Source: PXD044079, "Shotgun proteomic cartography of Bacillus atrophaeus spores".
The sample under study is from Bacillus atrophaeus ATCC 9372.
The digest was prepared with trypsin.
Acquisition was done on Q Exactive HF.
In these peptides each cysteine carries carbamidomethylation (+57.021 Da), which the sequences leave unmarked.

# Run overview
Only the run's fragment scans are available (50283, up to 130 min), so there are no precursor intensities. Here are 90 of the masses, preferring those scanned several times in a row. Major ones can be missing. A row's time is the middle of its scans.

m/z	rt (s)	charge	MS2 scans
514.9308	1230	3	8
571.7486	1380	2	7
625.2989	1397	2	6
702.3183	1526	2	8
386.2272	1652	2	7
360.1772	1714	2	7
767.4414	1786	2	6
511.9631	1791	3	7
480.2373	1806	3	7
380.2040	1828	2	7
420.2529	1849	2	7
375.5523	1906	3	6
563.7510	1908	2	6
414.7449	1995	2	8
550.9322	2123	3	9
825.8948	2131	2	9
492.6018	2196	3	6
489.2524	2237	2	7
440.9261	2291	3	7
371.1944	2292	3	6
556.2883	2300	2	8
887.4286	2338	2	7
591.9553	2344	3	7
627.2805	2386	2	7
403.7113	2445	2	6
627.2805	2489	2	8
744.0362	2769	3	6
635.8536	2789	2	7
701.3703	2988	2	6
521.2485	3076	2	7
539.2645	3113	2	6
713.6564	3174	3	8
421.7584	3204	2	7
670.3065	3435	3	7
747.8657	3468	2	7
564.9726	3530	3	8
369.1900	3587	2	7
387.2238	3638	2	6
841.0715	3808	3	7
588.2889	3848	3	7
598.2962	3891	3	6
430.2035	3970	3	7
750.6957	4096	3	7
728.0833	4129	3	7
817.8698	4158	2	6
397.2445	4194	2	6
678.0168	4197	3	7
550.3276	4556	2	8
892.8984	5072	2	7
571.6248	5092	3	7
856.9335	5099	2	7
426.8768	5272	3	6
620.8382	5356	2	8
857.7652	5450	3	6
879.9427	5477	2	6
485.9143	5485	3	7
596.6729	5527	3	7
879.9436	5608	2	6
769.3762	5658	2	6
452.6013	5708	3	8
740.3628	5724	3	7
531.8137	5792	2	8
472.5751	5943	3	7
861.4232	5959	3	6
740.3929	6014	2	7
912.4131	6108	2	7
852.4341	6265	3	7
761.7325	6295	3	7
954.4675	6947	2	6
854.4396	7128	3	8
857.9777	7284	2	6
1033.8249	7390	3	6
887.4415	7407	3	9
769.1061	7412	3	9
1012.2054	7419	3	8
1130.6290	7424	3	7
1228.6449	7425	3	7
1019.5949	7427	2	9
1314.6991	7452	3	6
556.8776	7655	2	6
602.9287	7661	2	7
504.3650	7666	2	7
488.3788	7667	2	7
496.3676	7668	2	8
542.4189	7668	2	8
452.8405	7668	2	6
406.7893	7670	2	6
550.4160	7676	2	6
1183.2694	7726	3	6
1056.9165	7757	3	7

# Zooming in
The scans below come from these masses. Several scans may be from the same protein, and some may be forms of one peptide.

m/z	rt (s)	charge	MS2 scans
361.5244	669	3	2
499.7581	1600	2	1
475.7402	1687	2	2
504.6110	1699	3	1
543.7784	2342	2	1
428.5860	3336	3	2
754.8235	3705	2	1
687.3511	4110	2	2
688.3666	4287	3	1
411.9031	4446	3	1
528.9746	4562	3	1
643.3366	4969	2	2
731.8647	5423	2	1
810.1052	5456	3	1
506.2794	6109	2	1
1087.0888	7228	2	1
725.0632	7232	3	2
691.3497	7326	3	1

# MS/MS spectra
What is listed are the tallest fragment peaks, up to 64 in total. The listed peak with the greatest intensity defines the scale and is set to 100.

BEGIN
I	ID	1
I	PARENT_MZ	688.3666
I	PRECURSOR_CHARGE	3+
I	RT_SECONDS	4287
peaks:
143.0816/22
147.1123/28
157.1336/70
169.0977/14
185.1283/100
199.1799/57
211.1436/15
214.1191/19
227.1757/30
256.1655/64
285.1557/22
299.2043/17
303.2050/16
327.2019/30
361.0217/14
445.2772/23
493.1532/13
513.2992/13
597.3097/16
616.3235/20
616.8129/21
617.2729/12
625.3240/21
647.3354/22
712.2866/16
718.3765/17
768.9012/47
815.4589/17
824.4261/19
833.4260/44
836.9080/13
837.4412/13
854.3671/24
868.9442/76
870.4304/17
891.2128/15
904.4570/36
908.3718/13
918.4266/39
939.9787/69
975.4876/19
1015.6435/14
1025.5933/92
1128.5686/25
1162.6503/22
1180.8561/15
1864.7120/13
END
Candidates:
#1 LAAAAETGSEHPLGEAIAAGVK, 0.99
Source protein: Copper-exporting P-type ATPase (BATR1942_14710, A0ABN3ZDS4)
Assigned peaks: 143.0816 = int(AA), 147.1123 = y1, 157.1336 = a2, 185.1283 = b2, 211.1436 = int(PL), 214.1191 = int(AAA), 256.1655 = b3, 285.1557 = int(AAAA), 299.2043 = a4, 303.2050 = y3, 327.2019 = b4, 445.2772 = y5, 513.2992 = y11++, 718.3765 = y15++, 768.9012 = y16++, 815.4589 = y9, 824.4261 = y17-H2O++, 833.4260 = y17++, 868.9442 = y18++, 904.4570 = y19++, 939.9787 = y20++, 975.4876 = y21++, 1025.5933 = y11, 1162.6503 = y12

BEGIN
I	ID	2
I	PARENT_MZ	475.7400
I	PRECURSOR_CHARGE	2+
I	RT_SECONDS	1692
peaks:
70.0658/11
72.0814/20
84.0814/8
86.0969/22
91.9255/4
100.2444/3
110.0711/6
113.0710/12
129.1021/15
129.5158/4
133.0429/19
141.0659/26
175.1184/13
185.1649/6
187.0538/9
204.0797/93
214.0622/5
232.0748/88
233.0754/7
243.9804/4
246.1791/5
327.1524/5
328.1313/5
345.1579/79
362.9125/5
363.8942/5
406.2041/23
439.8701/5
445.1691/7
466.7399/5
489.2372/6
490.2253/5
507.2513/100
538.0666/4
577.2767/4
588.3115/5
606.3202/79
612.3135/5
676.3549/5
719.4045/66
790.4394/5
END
Candidates:
#1 CALVTGSSR, 0.99
Source protein: Enoyl-(Acyl carrier protein) reductase (BATR1942_01895, A0ABN3Z9M9)
Assigned peaks: 72.0814 = V immonium, 86.0969 = L/I immonium, 133.0429 = a1, 175.1184 = y1, 204.0797 = a2, 214.0622 = b2-H2O, 232.0748 = b2, 233.0754 = b2 iso1, 345.1579 = b3, 406.2041 = y4, 489.2372 = y5-H2O, 490.2253 = y5-NH3, 507.2513 = y5, 588.3115 = y6-H2O, 606.3202 = y6, 719.4045 = y7, 790.4394 = y8

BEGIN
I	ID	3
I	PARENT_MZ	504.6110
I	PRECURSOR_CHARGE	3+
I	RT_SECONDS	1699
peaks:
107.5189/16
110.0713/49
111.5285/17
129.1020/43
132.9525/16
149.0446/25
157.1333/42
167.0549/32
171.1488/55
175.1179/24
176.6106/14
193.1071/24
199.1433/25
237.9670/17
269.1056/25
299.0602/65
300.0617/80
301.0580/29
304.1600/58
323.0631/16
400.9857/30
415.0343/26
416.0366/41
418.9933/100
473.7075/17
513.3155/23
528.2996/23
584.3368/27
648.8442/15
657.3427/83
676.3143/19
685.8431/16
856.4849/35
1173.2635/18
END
Candidates:
#1 VVEEAQGSKAPIQR, 0.90
Source protein: Copper-exporting P-type ATPase (BATR1942_14710, A0ABN3ZDS4)
Assigned peaks: 171.1488 = a2, 175.1179 = y1, 199.1433 = b2, 513.3155 = y4, 528.2996 = y10++, 657.3427 = y12++

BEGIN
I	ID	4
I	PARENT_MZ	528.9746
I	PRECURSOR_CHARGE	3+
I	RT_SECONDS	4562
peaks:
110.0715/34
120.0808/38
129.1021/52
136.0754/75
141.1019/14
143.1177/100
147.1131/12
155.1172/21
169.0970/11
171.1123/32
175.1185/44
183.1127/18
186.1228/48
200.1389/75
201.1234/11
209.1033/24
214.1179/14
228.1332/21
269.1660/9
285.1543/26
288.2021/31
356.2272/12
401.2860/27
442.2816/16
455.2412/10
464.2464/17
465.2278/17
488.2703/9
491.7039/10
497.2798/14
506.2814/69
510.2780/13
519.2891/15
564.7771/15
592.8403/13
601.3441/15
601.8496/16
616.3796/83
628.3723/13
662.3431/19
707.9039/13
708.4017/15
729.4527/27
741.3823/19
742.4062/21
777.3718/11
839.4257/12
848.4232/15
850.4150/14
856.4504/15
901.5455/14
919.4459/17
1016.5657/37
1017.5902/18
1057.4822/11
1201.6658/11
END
Candidates:
#1 AVNVGKDTALSQIIR, 0.99
Source protein: Copper-exporting P-type ATPase (BATR1942_14710, A0ABN3ZDS4)
Assigned peaks: 143.1177 = a2, 171.1123 = b2, 175.1185 = y1, 285.1543 = b3, 288.2021 = y2, 356.2272 = y6-H2O++, 401.2860 = y3, 592.8403 = y11-NH3++, 601.3441 = y11++, 601.8496 = y11++ iso1, 616.3796 = y5, 707.9039 = y13++, 708.4017 = y13++ iso1, 729.4527 = y6, 839.4257 = b9-NH3, 856.4504 = b9, 901.5455 = y8, 1016.5657 = y9

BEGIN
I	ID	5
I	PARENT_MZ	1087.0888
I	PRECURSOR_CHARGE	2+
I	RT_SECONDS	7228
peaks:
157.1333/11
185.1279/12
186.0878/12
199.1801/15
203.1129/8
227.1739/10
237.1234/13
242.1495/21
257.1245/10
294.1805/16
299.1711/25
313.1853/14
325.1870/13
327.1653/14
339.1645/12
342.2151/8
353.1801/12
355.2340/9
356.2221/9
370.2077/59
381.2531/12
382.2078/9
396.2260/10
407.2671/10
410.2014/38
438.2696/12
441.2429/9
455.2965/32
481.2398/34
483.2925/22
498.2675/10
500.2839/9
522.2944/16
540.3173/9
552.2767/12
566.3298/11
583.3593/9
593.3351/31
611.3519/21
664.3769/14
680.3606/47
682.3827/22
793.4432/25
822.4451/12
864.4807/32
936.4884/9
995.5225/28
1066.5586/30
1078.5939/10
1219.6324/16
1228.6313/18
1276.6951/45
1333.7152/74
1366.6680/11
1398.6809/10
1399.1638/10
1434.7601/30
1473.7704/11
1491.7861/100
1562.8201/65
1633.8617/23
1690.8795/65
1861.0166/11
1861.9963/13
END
Candidates:
#1 ALQGLGAAGTGPIAMALSADLFK, 0.99
Source protein: Efflux transporter (BATR1942_03125, A0ABM5LUR3)
Assigned peaks: 157.1333 = a2, 185.1279 = b2, 186.0878 = int(QG), 242.1495 = int(LQ), 257.1245 = int(GAAG), 294.1805 = y2, 299.1711 = int(LQG), 313.1853 = b3, 342.2151 = a4, 353.1801 = b4-NH3, 370.2077 = b4, 407.2671 = y3, 455.2965 = a5, 483.2925 = b5, 522.2944 = y4, 540.3173 = b6, 583.3593 = a7, 611.3519 = b7, 664.3769 = b8-H2O, 680.3606 = y6, 682.3827 = b8, 793.4432 = y7, 822.4451 = b10-H2O, 864.4807 = y8, 995.5225 = y9, 1066.5586 = y10, 1276.6951 = y12, 1333.7152 = y13, 1434.7601 = y14, 1473.7704 = y15-H2O, 1491.7861 = y15, 1562.8201 = y16, 1633.8617 = y17, 1690.8795 = y18, 1861.9963 = b21-H2O

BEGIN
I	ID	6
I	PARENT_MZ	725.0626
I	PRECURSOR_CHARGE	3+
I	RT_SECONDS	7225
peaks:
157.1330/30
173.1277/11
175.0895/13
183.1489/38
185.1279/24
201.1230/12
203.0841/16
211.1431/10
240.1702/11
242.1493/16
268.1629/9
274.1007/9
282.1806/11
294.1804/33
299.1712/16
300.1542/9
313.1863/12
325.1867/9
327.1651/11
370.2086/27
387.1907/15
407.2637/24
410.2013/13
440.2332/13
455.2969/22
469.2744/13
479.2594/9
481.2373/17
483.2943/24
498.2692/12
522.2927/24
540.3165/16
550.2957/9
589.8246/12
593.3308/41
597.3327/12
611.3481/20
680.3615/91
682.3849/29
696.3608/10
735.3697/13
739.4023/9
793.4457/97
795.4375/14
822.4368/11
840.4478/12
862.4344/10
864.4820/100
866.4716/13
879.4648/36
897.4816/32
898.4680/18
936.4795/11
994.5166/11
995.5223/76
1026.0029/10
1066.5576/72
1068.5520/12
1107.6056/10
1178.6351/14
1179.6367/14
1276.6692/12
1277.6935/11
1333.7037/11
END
Same neutral mass as scan 5, at another charge and at about the same time. Shared peaks include that scan's y3, y4, y6, y7, y8, y9, y10 and y13.
Candidates:
#1 ALQGLGAAGTGPIAMALSADLFK, 0.99
Source protein: Efflux transporter (BATR1942_03125, A0ABM5LUR3)
Assigned peaks: 157.1330 = a2, 173.1277 = int(LS-CO), 175.0895 = int(AM-CO), 183.1489 = int(PI-CO), 185.1279 = b2, 201.1230 = int(LS), 203.0841 = int(AM), 211.1431 = int(PI), 242.1493 = int(LQ), 268.1629 = int(GPI), 274.1007 = int(SAD), 282.1806 = int(PIA), 294.1804 = y2, 299.1712 = int(LQG), 300.1542 = int(ADL), 313.1863 = b3, 370.2086 = b4, 407.2637 = y3, 455.2969 = a5, 483.2943 = b5, 498.2692 = y9++, 522.2927 = y4, 540.3165 = b6, 593.3308 = y5, 611.3481 = b7, 680.3615 = y6, 682.3849 = b8, 739.4023 = b9, 793.4457 = y7, 822.4368 = b10-H2O, 840.4478 = b10, 864.4820 = y8, 879.4648 = b11-H2O, 897.4816 = b11, 994.5166 = b12, 995.5223 = y9, 1066.5576 = y10, 1107.6056 = b13, 1178.6351 = b14, 1179.6367 = y11, 1333.7037 = y13

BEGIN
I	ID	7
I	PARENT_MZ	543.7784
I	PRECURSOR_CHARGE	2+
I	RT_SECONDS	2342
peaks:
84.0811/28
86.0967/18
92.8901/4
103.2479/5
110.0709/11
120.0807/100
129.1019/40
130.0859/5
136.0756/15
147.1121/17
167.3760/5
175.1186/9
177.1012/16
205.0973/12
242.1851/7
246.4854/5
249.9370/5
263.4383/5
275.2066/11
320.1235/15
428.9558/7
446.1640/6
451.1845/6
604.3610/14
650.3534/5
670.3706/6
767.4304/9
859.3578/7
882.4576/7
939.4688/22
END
Candidates:
#1 FGDYSEIKK, 0.99
Source protein: Thiol-disulfide oxidoreductase (BATR1942_14700, A0ABM5M0U6)
Assigned peaks: 84.0811 = K-NH3 immonium, 86.0967 = L/I immonium, 120.0807 = F immonium, 129.1019 = y1-H2O, 130.0859 = y1-NH3, 136.0756 = Y immonium, 147.1121 = y1, 177.1012 = a2, 205.0973 = b2, 242.1851 = int(IK), 275.2066 = y2, 320.1235 = b3, 604.3610 = y5, 767.4304 = y6, 882.4576 = y7, 939.4688 = y8

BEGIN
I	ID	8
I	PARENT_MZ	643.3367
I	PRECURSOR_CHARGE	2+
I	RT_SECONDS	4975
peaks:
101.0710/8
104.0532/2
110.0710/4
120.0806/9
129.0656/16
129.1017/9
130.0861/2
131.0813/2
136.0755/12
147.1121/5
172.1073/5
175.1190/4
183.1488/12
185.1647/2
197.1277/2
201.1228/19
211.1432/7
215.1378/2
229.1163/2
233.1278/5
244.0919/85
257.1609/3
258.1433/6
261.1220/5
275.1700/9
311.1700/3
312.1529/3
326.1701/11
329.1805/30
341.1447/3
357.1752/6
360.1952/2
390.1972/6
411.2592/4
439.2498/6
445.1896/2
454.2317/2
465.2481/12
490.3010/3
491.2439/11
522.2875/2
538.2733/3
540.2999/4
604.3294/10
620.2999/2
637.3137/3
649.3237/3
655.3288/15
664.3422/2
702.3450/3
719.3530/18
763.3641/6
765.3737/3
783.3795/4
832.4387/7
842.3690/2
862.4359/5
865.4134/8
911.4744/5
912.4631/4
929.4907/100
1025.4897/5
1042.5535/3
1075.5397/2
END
Candidates:
#1 GADIPIDITDQK, 0.99
Source protein: Bifunctional protein PyrR (pyrR, A0ABM5LW33)
Assigned peaks: 101.0710 = a2, 129.0656 = b2, 129.1017 = y1-H2O, 130.0861 = y1-NH3, 147.1121 = y1, 183.1488 = int(IP-CO), 197.1277 = int(IT-H2O), 201.1228 = int(DI-CO), 211.1432 = int(IP), 215.1378 = int(IT), 229.1163 = int(DI), 244.0919 = b3, 257.1609 = y2-H2O, 258.1433 = y2-NH3, 275.1700 = y2, 326.1701 = int(DIP), 329.1805 = a4, 357.1752 = b4, 390.1972 = y3, 445.1896 = int(DITD), 454.2317 = b5, 465.2481 = y8++, 491.2439 = y4, 540.2999 = int(PIDIT), 604.3294 = y5, 655.3288 = int(PIDITD), 719.3530 = y6, 832.4387 = y7, 911.4744 = y8-H2O, 912.4631 = y8-NH3, 929.4907 = y8

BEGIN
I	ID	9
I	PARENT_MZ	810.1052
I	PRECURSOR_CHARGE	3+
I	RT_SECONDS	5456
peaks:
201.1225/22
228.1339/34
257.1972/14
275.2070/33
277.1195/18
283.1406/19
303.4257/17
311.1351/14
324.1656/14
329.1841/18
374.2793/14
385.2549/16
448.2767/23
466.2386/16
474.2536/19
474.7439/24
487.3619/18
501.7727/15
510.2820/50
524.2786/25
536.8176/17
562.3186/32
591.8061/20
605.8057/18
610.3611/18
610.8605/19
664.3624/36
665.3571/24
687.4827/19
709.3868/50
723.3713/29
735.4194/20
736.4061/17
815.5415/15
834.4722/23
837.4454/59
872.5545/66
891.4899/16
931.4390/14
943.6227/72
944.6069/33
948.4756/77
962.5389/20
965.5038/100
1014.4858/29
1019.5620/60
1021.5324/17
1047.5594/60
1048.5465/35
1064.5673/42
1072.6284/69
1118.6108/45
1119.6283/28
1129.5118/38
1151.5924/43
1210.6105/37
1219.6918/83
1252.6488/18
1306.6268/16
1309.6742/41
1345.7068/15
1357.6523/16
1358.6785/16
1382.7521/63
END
Candidates:
#1 LNTVVHAVQGVGTSVQQFNTSIK with an M+1 precursor, 0.99
Source protein: DUF948 domain-containing protein (BATR1942_12700, A0ABN3ZBT0)
Assigned peaks: 201.1225 = int(TV), 228.1339 = b2, 329.1841 = b3, 448.2767 = y4, 474.2536 = y8-H2O++, 474.7439 = y8-NH3++, 501.7727 = b10-NH3++, 510.2820 = b10++, 524.2786 = y9-NH3++, 562.3186 = y5, 709.3868 = y6, 735.4194 = b7, 834.4722 = b8, 837.4454 = y7, 948.4756 = y8-NH3, 962.5389 = b9, 965.5038 = y8, 1019.5620 = b10, 1064.5673 = y9, 1151.5924 = y10, 1252.6488 = y11, 1309.6742 = y12, 1345.7068 = b14-H2O

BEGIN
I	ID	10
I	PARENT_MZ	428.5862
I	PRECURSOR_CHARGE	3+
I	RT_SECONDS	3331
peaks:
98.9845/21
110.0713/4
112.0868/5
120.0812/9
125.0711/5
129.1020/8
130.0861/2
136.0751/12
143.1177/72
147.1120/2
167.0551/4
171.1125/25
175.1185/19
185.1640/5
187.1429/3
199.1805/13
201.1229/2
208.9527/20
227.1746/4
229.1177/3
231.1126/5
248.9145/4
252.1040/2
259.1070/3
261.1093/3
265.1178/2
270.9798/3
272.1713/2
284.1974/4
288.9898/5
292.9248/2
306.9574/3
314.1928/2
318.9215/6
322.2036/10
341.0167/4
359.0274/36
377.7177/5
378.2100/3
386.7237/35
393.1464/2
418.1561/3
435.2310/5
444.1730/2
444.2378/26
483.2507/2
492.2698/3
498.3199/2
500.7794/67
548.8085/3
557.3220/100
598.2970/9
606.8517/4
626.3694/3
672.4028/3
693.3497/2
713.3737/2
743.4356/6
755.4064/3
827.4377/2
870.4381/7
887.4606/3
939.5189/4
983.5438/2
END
Candidates:
#1 AVILDEQAIRR, 0.99
Source protein: Bifunctional protein PyrR (pyrR, A0ABM5LW33)
Assigned peaks: 112.0868 = R-NH3 immonium, 143.1177 = a2, 171.1125 = b2, 175.1185 = y1, 199.1805 = int(IL-CO), 201.1229 = int(LD-CO), 227.1746 = int(IL), 229.1177 = int(LD), 284.1974 = b3, 314.1928 = y2-NH3, 322.2036 = y5++, 377.7177 = y6-H2O++, 378.2100 = y6-NH3++, 386.7237 = y6++, 435.2310 = y7-H2O++, 444.1730 = int(DEQA), 444.2378 = y7++, 492.2698 = y8-NH3++, 500.7794 = y8++, 548.8085 = y9-NH3++, 557.3220 = y9++, 606.8517 = y10++, 626.3694 = y5-NH3, 870.4381 = y7-NH3, 887.4606 = y7

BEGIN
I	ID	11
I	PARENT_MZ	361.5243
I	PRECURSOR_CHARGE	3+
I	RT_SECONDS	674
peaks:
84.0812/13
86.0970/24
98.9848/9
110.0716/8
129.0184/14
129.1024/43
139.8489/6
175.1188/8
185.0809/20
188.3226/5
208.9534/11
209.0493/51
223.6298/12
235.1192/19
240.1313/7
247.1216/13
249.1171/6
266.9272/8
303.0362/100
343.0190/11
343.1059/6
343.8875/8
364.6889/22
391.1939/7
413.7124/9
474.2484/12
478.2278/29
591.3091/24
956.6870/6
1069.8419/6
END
Candidates:
#1 EKPHLSSER, 0.99
Source protein: Efflux transporter (BATR1942_03125, A0ABM5LUR3)
Assigned peaks: 84.0812 = K-NH3 immonium, 86.0970 = L/I immonium, 110.0716 = H immonium, 175.1188 = y1, 240.1313 = b2-H2O, 364.6889 = y6++, 391.1939 = y3, 474.2484 = b4-H2O, 478.2278 = y4, 591.3091 = y5

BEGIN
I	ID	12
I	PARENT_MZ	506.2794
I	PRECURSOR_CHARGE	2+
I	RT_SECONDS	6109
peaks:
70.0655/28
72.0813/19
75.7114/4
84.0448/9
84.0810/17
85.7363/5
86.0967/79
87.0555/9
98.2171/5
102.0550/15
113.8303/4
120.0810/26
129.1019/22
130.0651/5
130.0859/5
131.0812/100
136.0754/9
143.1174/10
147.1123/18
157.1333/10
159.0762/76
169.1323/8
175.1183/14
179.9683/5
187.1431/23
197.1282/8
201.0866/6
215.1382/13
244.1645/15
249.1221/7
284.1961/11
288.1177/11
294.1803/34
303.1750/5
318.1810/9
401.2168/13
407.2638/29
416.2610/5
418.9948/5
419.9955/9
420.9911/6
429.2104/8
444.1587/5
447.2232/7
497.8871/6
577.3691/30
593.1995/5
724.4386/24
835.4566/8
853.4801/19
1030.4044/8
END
Candidates:
#1 SAEFGILFK, 0.99
Source protein: Copper-exporting P-type ATPase (BATR1942_14710, A0ABN3ZDS4)
Assigned peaks: 84.0448 = E-H2O immonium, 84.0810 = K-NH3 immonium, 86.0967 = L/I immonium, 102.0550 = E immonium, 120.0810 = F immonium, 129.1019 = y1-H2O, 130.0859 = y1-NH3, 131.0812 = a2, 147.1123 = y1, 159.0762 = b2, 201.0866 = int(AE), 284.1961 = int(GIL), 288.1177 = b3, 294.1803 = y2, 318.1810 = int(FGI), 407.2638 = y3, 447.2232 = int(EFGI), 577.3691 = y5, 724.4386 = y6, 853.4801 = y7

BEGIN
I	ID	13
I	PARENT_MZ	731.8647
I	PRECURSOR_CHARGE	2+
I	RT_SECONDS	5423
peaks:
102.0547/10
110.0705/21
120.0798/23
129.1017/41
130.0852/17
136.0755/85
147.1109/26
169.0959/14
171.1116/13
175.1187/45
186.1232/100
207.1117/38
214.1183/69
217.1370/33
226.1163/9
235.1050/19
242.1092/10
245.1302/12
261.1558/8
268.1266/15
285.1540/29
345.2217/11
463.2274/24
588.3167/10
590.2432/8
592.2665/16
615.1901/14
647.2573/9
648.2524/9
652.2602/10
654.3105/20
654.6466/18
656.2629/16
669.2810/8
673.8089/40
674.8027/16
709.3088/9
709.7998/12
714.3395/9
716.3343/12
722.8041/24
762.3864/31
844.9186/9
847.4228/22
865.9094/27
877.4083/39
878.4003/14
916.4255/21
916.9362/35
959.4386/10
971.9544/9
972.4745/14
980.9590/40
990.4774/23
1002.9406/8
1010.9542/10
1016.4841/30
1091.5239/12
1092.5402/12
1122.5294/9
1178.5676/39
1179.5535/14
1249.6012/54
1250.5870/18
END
Candidates:
#1 NVASTLDGLEGQMK, 0.99
Source protein: DUF948 domain-containing protein (BATR1942_12700, A0ABN3ZBT0)
Assigned peaks: 102.0547 = E immonium, 129.1017 = y1-H2O, 130.0852 = y1-NH3, 147.1109 = y1, 186.1232 = a2, 214.1183 = b2, 268.1266 = b3-NH3, 285.1540 = b3, 463.2274 = y4, 592.2665 = y5, 762.3864 = y7, 877.4083 = y8, 972.4745 = y9-H2O, 990.4774 = y9, 1091.5239 = y10, 1178.5676 = y11, 1249.6012 = y12

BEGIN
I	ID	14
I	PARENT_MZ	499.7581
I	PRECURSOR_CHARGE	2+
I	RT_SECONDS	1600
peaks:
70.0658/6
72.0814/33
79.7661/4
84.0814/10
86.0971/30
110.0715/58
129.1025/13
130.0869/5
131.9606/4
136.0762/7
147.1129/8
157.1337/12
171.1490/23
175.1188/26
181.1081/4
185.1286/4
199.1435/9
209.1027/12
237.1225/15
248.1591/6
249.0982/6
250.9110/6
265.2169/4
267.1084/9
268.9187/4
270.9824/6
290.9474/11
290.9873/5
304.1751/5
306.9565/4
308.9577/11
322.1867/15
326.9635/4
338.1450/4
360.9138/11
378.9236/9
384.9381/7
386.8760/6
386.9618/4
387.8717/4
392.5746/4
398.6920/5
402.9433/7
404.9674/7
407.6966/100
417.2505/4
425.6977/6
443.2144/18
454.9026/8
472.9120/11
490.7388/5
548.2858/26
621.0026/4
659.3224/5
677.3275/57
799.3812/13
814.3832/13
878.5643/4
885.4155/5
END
Candidates:
#1 IAHEMIER, 0.99
Source protein: Bifunctional protein PyrR (pyrR, A0ABM5LW33)
Assigned peaks: 86.0971 = L/I immonium, 110.0715 = H immonium, 157.1337 = a2, 175.1188 = y1, 181.1081 = int(AH-CO), 185.1286 = b2, 209.1027 = int(AH), 249.0982 = int(HE-H2O), 267.1084 = int(HE), 304.1751 = b3-H2O, 322.1867 = b3, 338.1450 = int(AHE), 398.6920 = y6-H2O++, 407.6966 = y6++, 443.2144 = y7++, 548.2858 = y4, 659.3224 = y5-H2O, 677.3275 = y5, 814.3832 = y6, 885.4155 = y7

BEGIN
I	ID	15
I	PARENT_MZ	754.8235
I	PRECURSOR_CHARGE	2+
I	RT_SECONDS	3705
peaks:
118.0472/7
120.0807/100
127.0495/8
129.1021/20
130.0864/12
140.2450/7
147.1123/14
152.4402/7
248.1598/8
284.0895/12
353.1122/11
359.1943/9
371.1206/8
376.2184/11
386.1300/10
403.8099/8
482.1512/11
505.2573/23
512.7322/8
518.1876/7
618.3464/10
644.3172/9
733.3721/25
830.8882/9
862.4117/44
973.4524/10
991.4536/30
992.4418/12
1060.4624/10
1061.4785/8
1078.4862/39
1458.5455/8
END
Candidates: no peptide assigned

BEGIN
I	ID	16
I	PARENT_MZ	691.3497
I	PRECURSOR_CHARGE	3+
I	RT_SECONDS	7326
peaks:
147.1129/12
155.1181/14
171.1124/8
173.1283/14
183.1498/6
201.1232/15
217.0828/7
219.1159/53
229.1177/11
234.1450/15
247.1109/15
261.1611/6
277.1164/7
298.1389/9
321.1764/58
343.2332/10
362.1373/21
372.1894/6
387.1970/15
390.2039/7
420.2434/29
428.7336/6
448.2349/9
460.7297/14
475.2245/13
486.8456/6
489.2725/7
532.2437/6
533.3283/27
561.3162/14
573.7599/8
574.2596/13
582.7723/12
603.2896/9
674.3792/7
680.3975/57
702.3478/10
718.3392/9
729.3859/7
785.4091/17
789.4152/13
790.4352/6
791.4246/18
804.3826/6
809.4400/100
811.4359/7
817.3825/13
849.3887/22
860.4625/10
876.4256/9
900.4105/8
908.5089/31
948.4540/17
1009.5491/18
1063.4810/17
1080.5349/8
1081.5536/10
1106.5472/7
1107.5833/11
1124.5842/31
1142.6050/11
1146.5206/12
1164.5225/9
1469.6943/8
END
Candidates:
#1 M[Oxidation]VDIKDMVDTVEFLVSSK, 0.99
Source protein: Enoyl-(Acyl carrier protein) reductase (BATR1942_01895, A0ABN3Z9M9)
Assigned peaks: 147.1129 = y1, 173.1283 = int(TV-CO), 201.1232 = int(TV), 217.0828 = int(DT), 219.1159 = a2, 229.1177 = int(DI), 234.1450 = y2, 247.1109 = b2, 261.1611 = int(FL), 277.1164 = int(EF), 298.1389 = b3-CH4SO, 321.1764 = y3, 362.1373 = b3, 372.1894 = int(EFL-H2O), 390.2039 = int(EFL), 420.2434 = y4, 475.2245 = b4, 489.2725 = int(VEFL), 532.2437 = b9++, 533.3283 = y5, 573.7599 = b10-H2O++, 574.2596 = b10-NH3++, 582.7723 = b10++, 680.3975 = y6, 718.3392 = b6, 791.4246 = y7-H2O, 809.4400 = y7, 849.3887 = b7, 876.4256 = b15++, 908.5089 = y8, 948.4540 = b8, 1009.5491 = y9, 1063.4810 = b9, 1124.5842 = y10, 1146.5206 = b10-H2O, 1164.5225 = b10

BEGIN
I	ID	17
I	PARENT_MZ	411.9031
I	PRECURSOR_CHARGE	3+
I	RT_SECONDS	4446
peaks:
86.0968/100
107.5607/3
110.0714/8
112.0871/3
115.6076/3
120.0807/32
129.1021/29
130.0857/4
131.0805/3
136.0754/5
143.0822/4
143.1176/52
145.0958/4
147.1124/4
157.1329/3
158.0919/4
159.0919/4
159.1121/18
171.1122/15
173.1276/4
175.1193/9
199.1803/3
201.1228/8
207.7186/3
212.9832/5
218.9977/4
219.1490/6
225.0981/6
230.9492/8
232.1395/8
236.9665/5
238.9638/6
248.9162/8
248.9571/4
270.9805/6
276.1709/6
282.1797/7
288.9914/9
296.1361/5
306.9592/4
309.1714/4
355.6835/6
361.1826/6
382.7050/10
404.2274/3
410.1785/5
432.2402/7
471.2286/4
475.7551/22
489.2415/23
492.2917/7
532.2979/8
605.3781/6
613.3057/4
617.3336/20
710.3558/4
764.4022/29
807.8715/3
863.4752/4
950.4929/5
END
Candidates:
#1 GLLSVFKQEGR, 0.99
Source protein: Efflux transporter (BATR1942_03125, A0ABM5LUR3)
Assigned peaks: 86.0968 = L/I immonium, 112.0871 = R-NH3 immonium, 120.0807 = F immonium, 143.1176 = a2, 158.0919 = y1-NH3, 171.1122 = b2, 173.1276 = int(LS-CO), 175.1193 = y1, 201.1228 = int(LS), 232.1395 = y2, 276.1709 = int(FK), 309.1714 = y5++, 361.1826 = y3, 382.7050 = y6++, 404.2274 = int(FKQ), 432.2402 = y7++, 471.2286 = y4-H2O, 475.7551 = y8++, 489.2415 = y4, 532.2979 = y9++, 617.3336 = y5, 764.4022 = y6, 863.4752 = y7, 950.4929 = y8

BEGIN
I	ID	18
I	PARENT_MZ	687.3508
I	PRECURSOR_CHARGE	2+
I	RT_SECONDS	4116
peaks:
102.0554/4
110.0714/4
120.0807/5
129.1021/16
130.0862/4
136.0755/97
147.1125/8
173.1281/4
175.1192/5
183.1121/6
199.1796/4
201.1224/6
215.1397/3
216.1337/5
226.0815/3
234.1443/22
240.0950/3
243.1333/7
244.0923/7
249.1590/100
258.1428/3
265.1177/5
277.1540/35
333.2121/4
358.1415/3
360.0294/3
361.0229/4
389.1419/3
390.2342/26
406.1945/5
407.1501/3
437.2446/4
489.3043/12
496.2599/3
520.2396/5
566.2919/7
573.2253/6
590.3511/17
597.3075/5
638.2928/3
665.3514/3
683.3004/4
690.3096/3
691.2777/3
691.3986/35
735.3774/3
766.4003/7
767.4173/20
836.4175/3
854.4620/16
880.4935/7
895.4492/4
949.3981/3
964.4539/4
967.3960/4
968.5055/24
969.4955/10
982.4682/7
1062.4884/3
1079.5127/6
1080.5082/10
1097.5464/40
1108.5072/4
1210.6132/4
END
Candidates:
#1 YLENYTTVGVSK, 0.99
Source protein: Enoyl-(Acyl carrier protein) reductase (BATR1942_01895, A0ABN3Z9M9)
Assigned peaks: 102.0554 = E immonium, 129.1021 = y1-H2O, 130.0862 = y1-NH3, 136.0755 = Y immonium, 147.1125 = y1, 173.1281 = int(TV-CO), 183.1121 = int(TV-H2O), 201.1224 = int(TV), 215.1397 = int(LE-CO), 216.1337 = y2-H2O, 226.0815 = int(EN-H2O), 234.1443 = y2, 243.1333 = int(LE), 244.0923 = int(EN), 249.1590 = a2, 258.1428 = int(TVG), 265.1177 = int(YT), 277.1540 = b2, 333.2121 = y3, 390.2342 = y4, 406.1945 = b3, 489.3043 = y5, 520.2396 = b4, 590.3511 = y6, 597.3075 = y11-NH3++, 683.3004 = b5, 691.3986 = y7, 854.4620 = y8, 968.5055 = y9, 1080.5082 = y10-NH3, 1097.5464 = y10

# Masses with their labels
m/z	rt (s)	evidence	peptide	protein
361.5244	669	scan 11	EKPHLSSER	Efflux transporter (A0ABM5LUR3)
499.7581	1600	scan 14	IAHEMIER	pyrR
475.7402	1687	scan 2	CALVTGSSR	Enoyl-(Acyl carrier protein) reductase (A0ABN3Z9M9)
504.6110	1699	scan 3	VVEEAQGSKAPIQR	Copper-exporting P-type ATPase (A0ABN3ZDS4)
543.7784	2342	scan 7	FGDYSEIKK	Thiol-disulfide oxidoreductase (A0ABM5M0U6)
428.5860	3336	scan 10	AVILDEQAIRR	pyrR
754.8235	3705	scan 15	unlabelled	-
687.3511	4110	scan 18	YLENYTTVGVSK	Enoyl-(Acyl carrier protein) reductase (A0ABN3Z9M9)
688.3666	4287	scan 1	LAAAAETGSEHPLGEAIAAGVK	Copper-exporting P-type ATPase (A0ABN3ZDS4)
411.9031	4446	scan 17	GLLSVFKQEGR	Efflux transporter (A0ABM5LUR3)
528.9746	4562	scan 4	AVNVGKDTALSQIIR	Copper-exporting P-type ATPase (A0ABN3ZDS4)
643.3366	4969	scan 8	GADIPIDITDQK	pyrR
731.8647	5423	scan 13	NVASTLDGLEGQMK	DUF948 domain-containing protein (A0ABN3ZBT0)
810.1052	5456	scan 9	LNTVVHAVQGVGTSVQQFNTSIK with an M+1 precursor	DUF948 domain-containing protein (A0ABN3ZBT0)
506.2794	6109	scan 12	SAEFGILFK	Copper-exporting P-type ATPase (A0ABN3ZDS4)
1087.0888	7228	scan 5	ALQGLGAAGTGPIAMALSADLFK	Efflux transporter (A0ABM5LUR3)
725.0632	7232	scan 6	ALQGLGAAGTGPIAMALSADLFK	Efflux transporter (A0ABM5LUR3)
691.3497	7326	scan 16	M[Oxidation]VDIKDMVDTVEFLVSSK	Enoyl-(Acyl carrier protein) reductase (A0ABN3Z9M9)

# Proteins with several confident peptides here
- Scans 1, 3, 4 and 12: 4 peptides of Copper-exporting P-type ATPase (BATR1942_14710, A0ABN3ZDS4). These scans cover residues 380-408, 475-483 and 529-550 of its 803 residues.
- Scans 2, 16 and 18: 3 peptides of Enoyl-(Acyl carrier protein) reductase (BATR1942_01895, A0ABN3Z9M9). These scans cover residues 6-14, 147-158 and 214-231 of its 250 residues.
- Scans 5, 6, 11 and 17: 3 peptides of Efflux transporter (BATR1942_03125, A0ABM5LUR3). These scans cover residues 107-129, 203-213 and 403-411 of its 418 residues.
- Scans 8, 10 and 14: 3 peptides of Bifunctional protein PyrR (pyrR, A0ABM5LW33). These scans cover residues 5-15, 20-27 and 89-100 of its 181 residues.
- Scans 9 and 13: 2 peptides of DUF948 domain-containing protein (BATR1942_12700, A0ABN3ZBT0). These scans cover residues 36-49 and 76-98 of its 140 residues.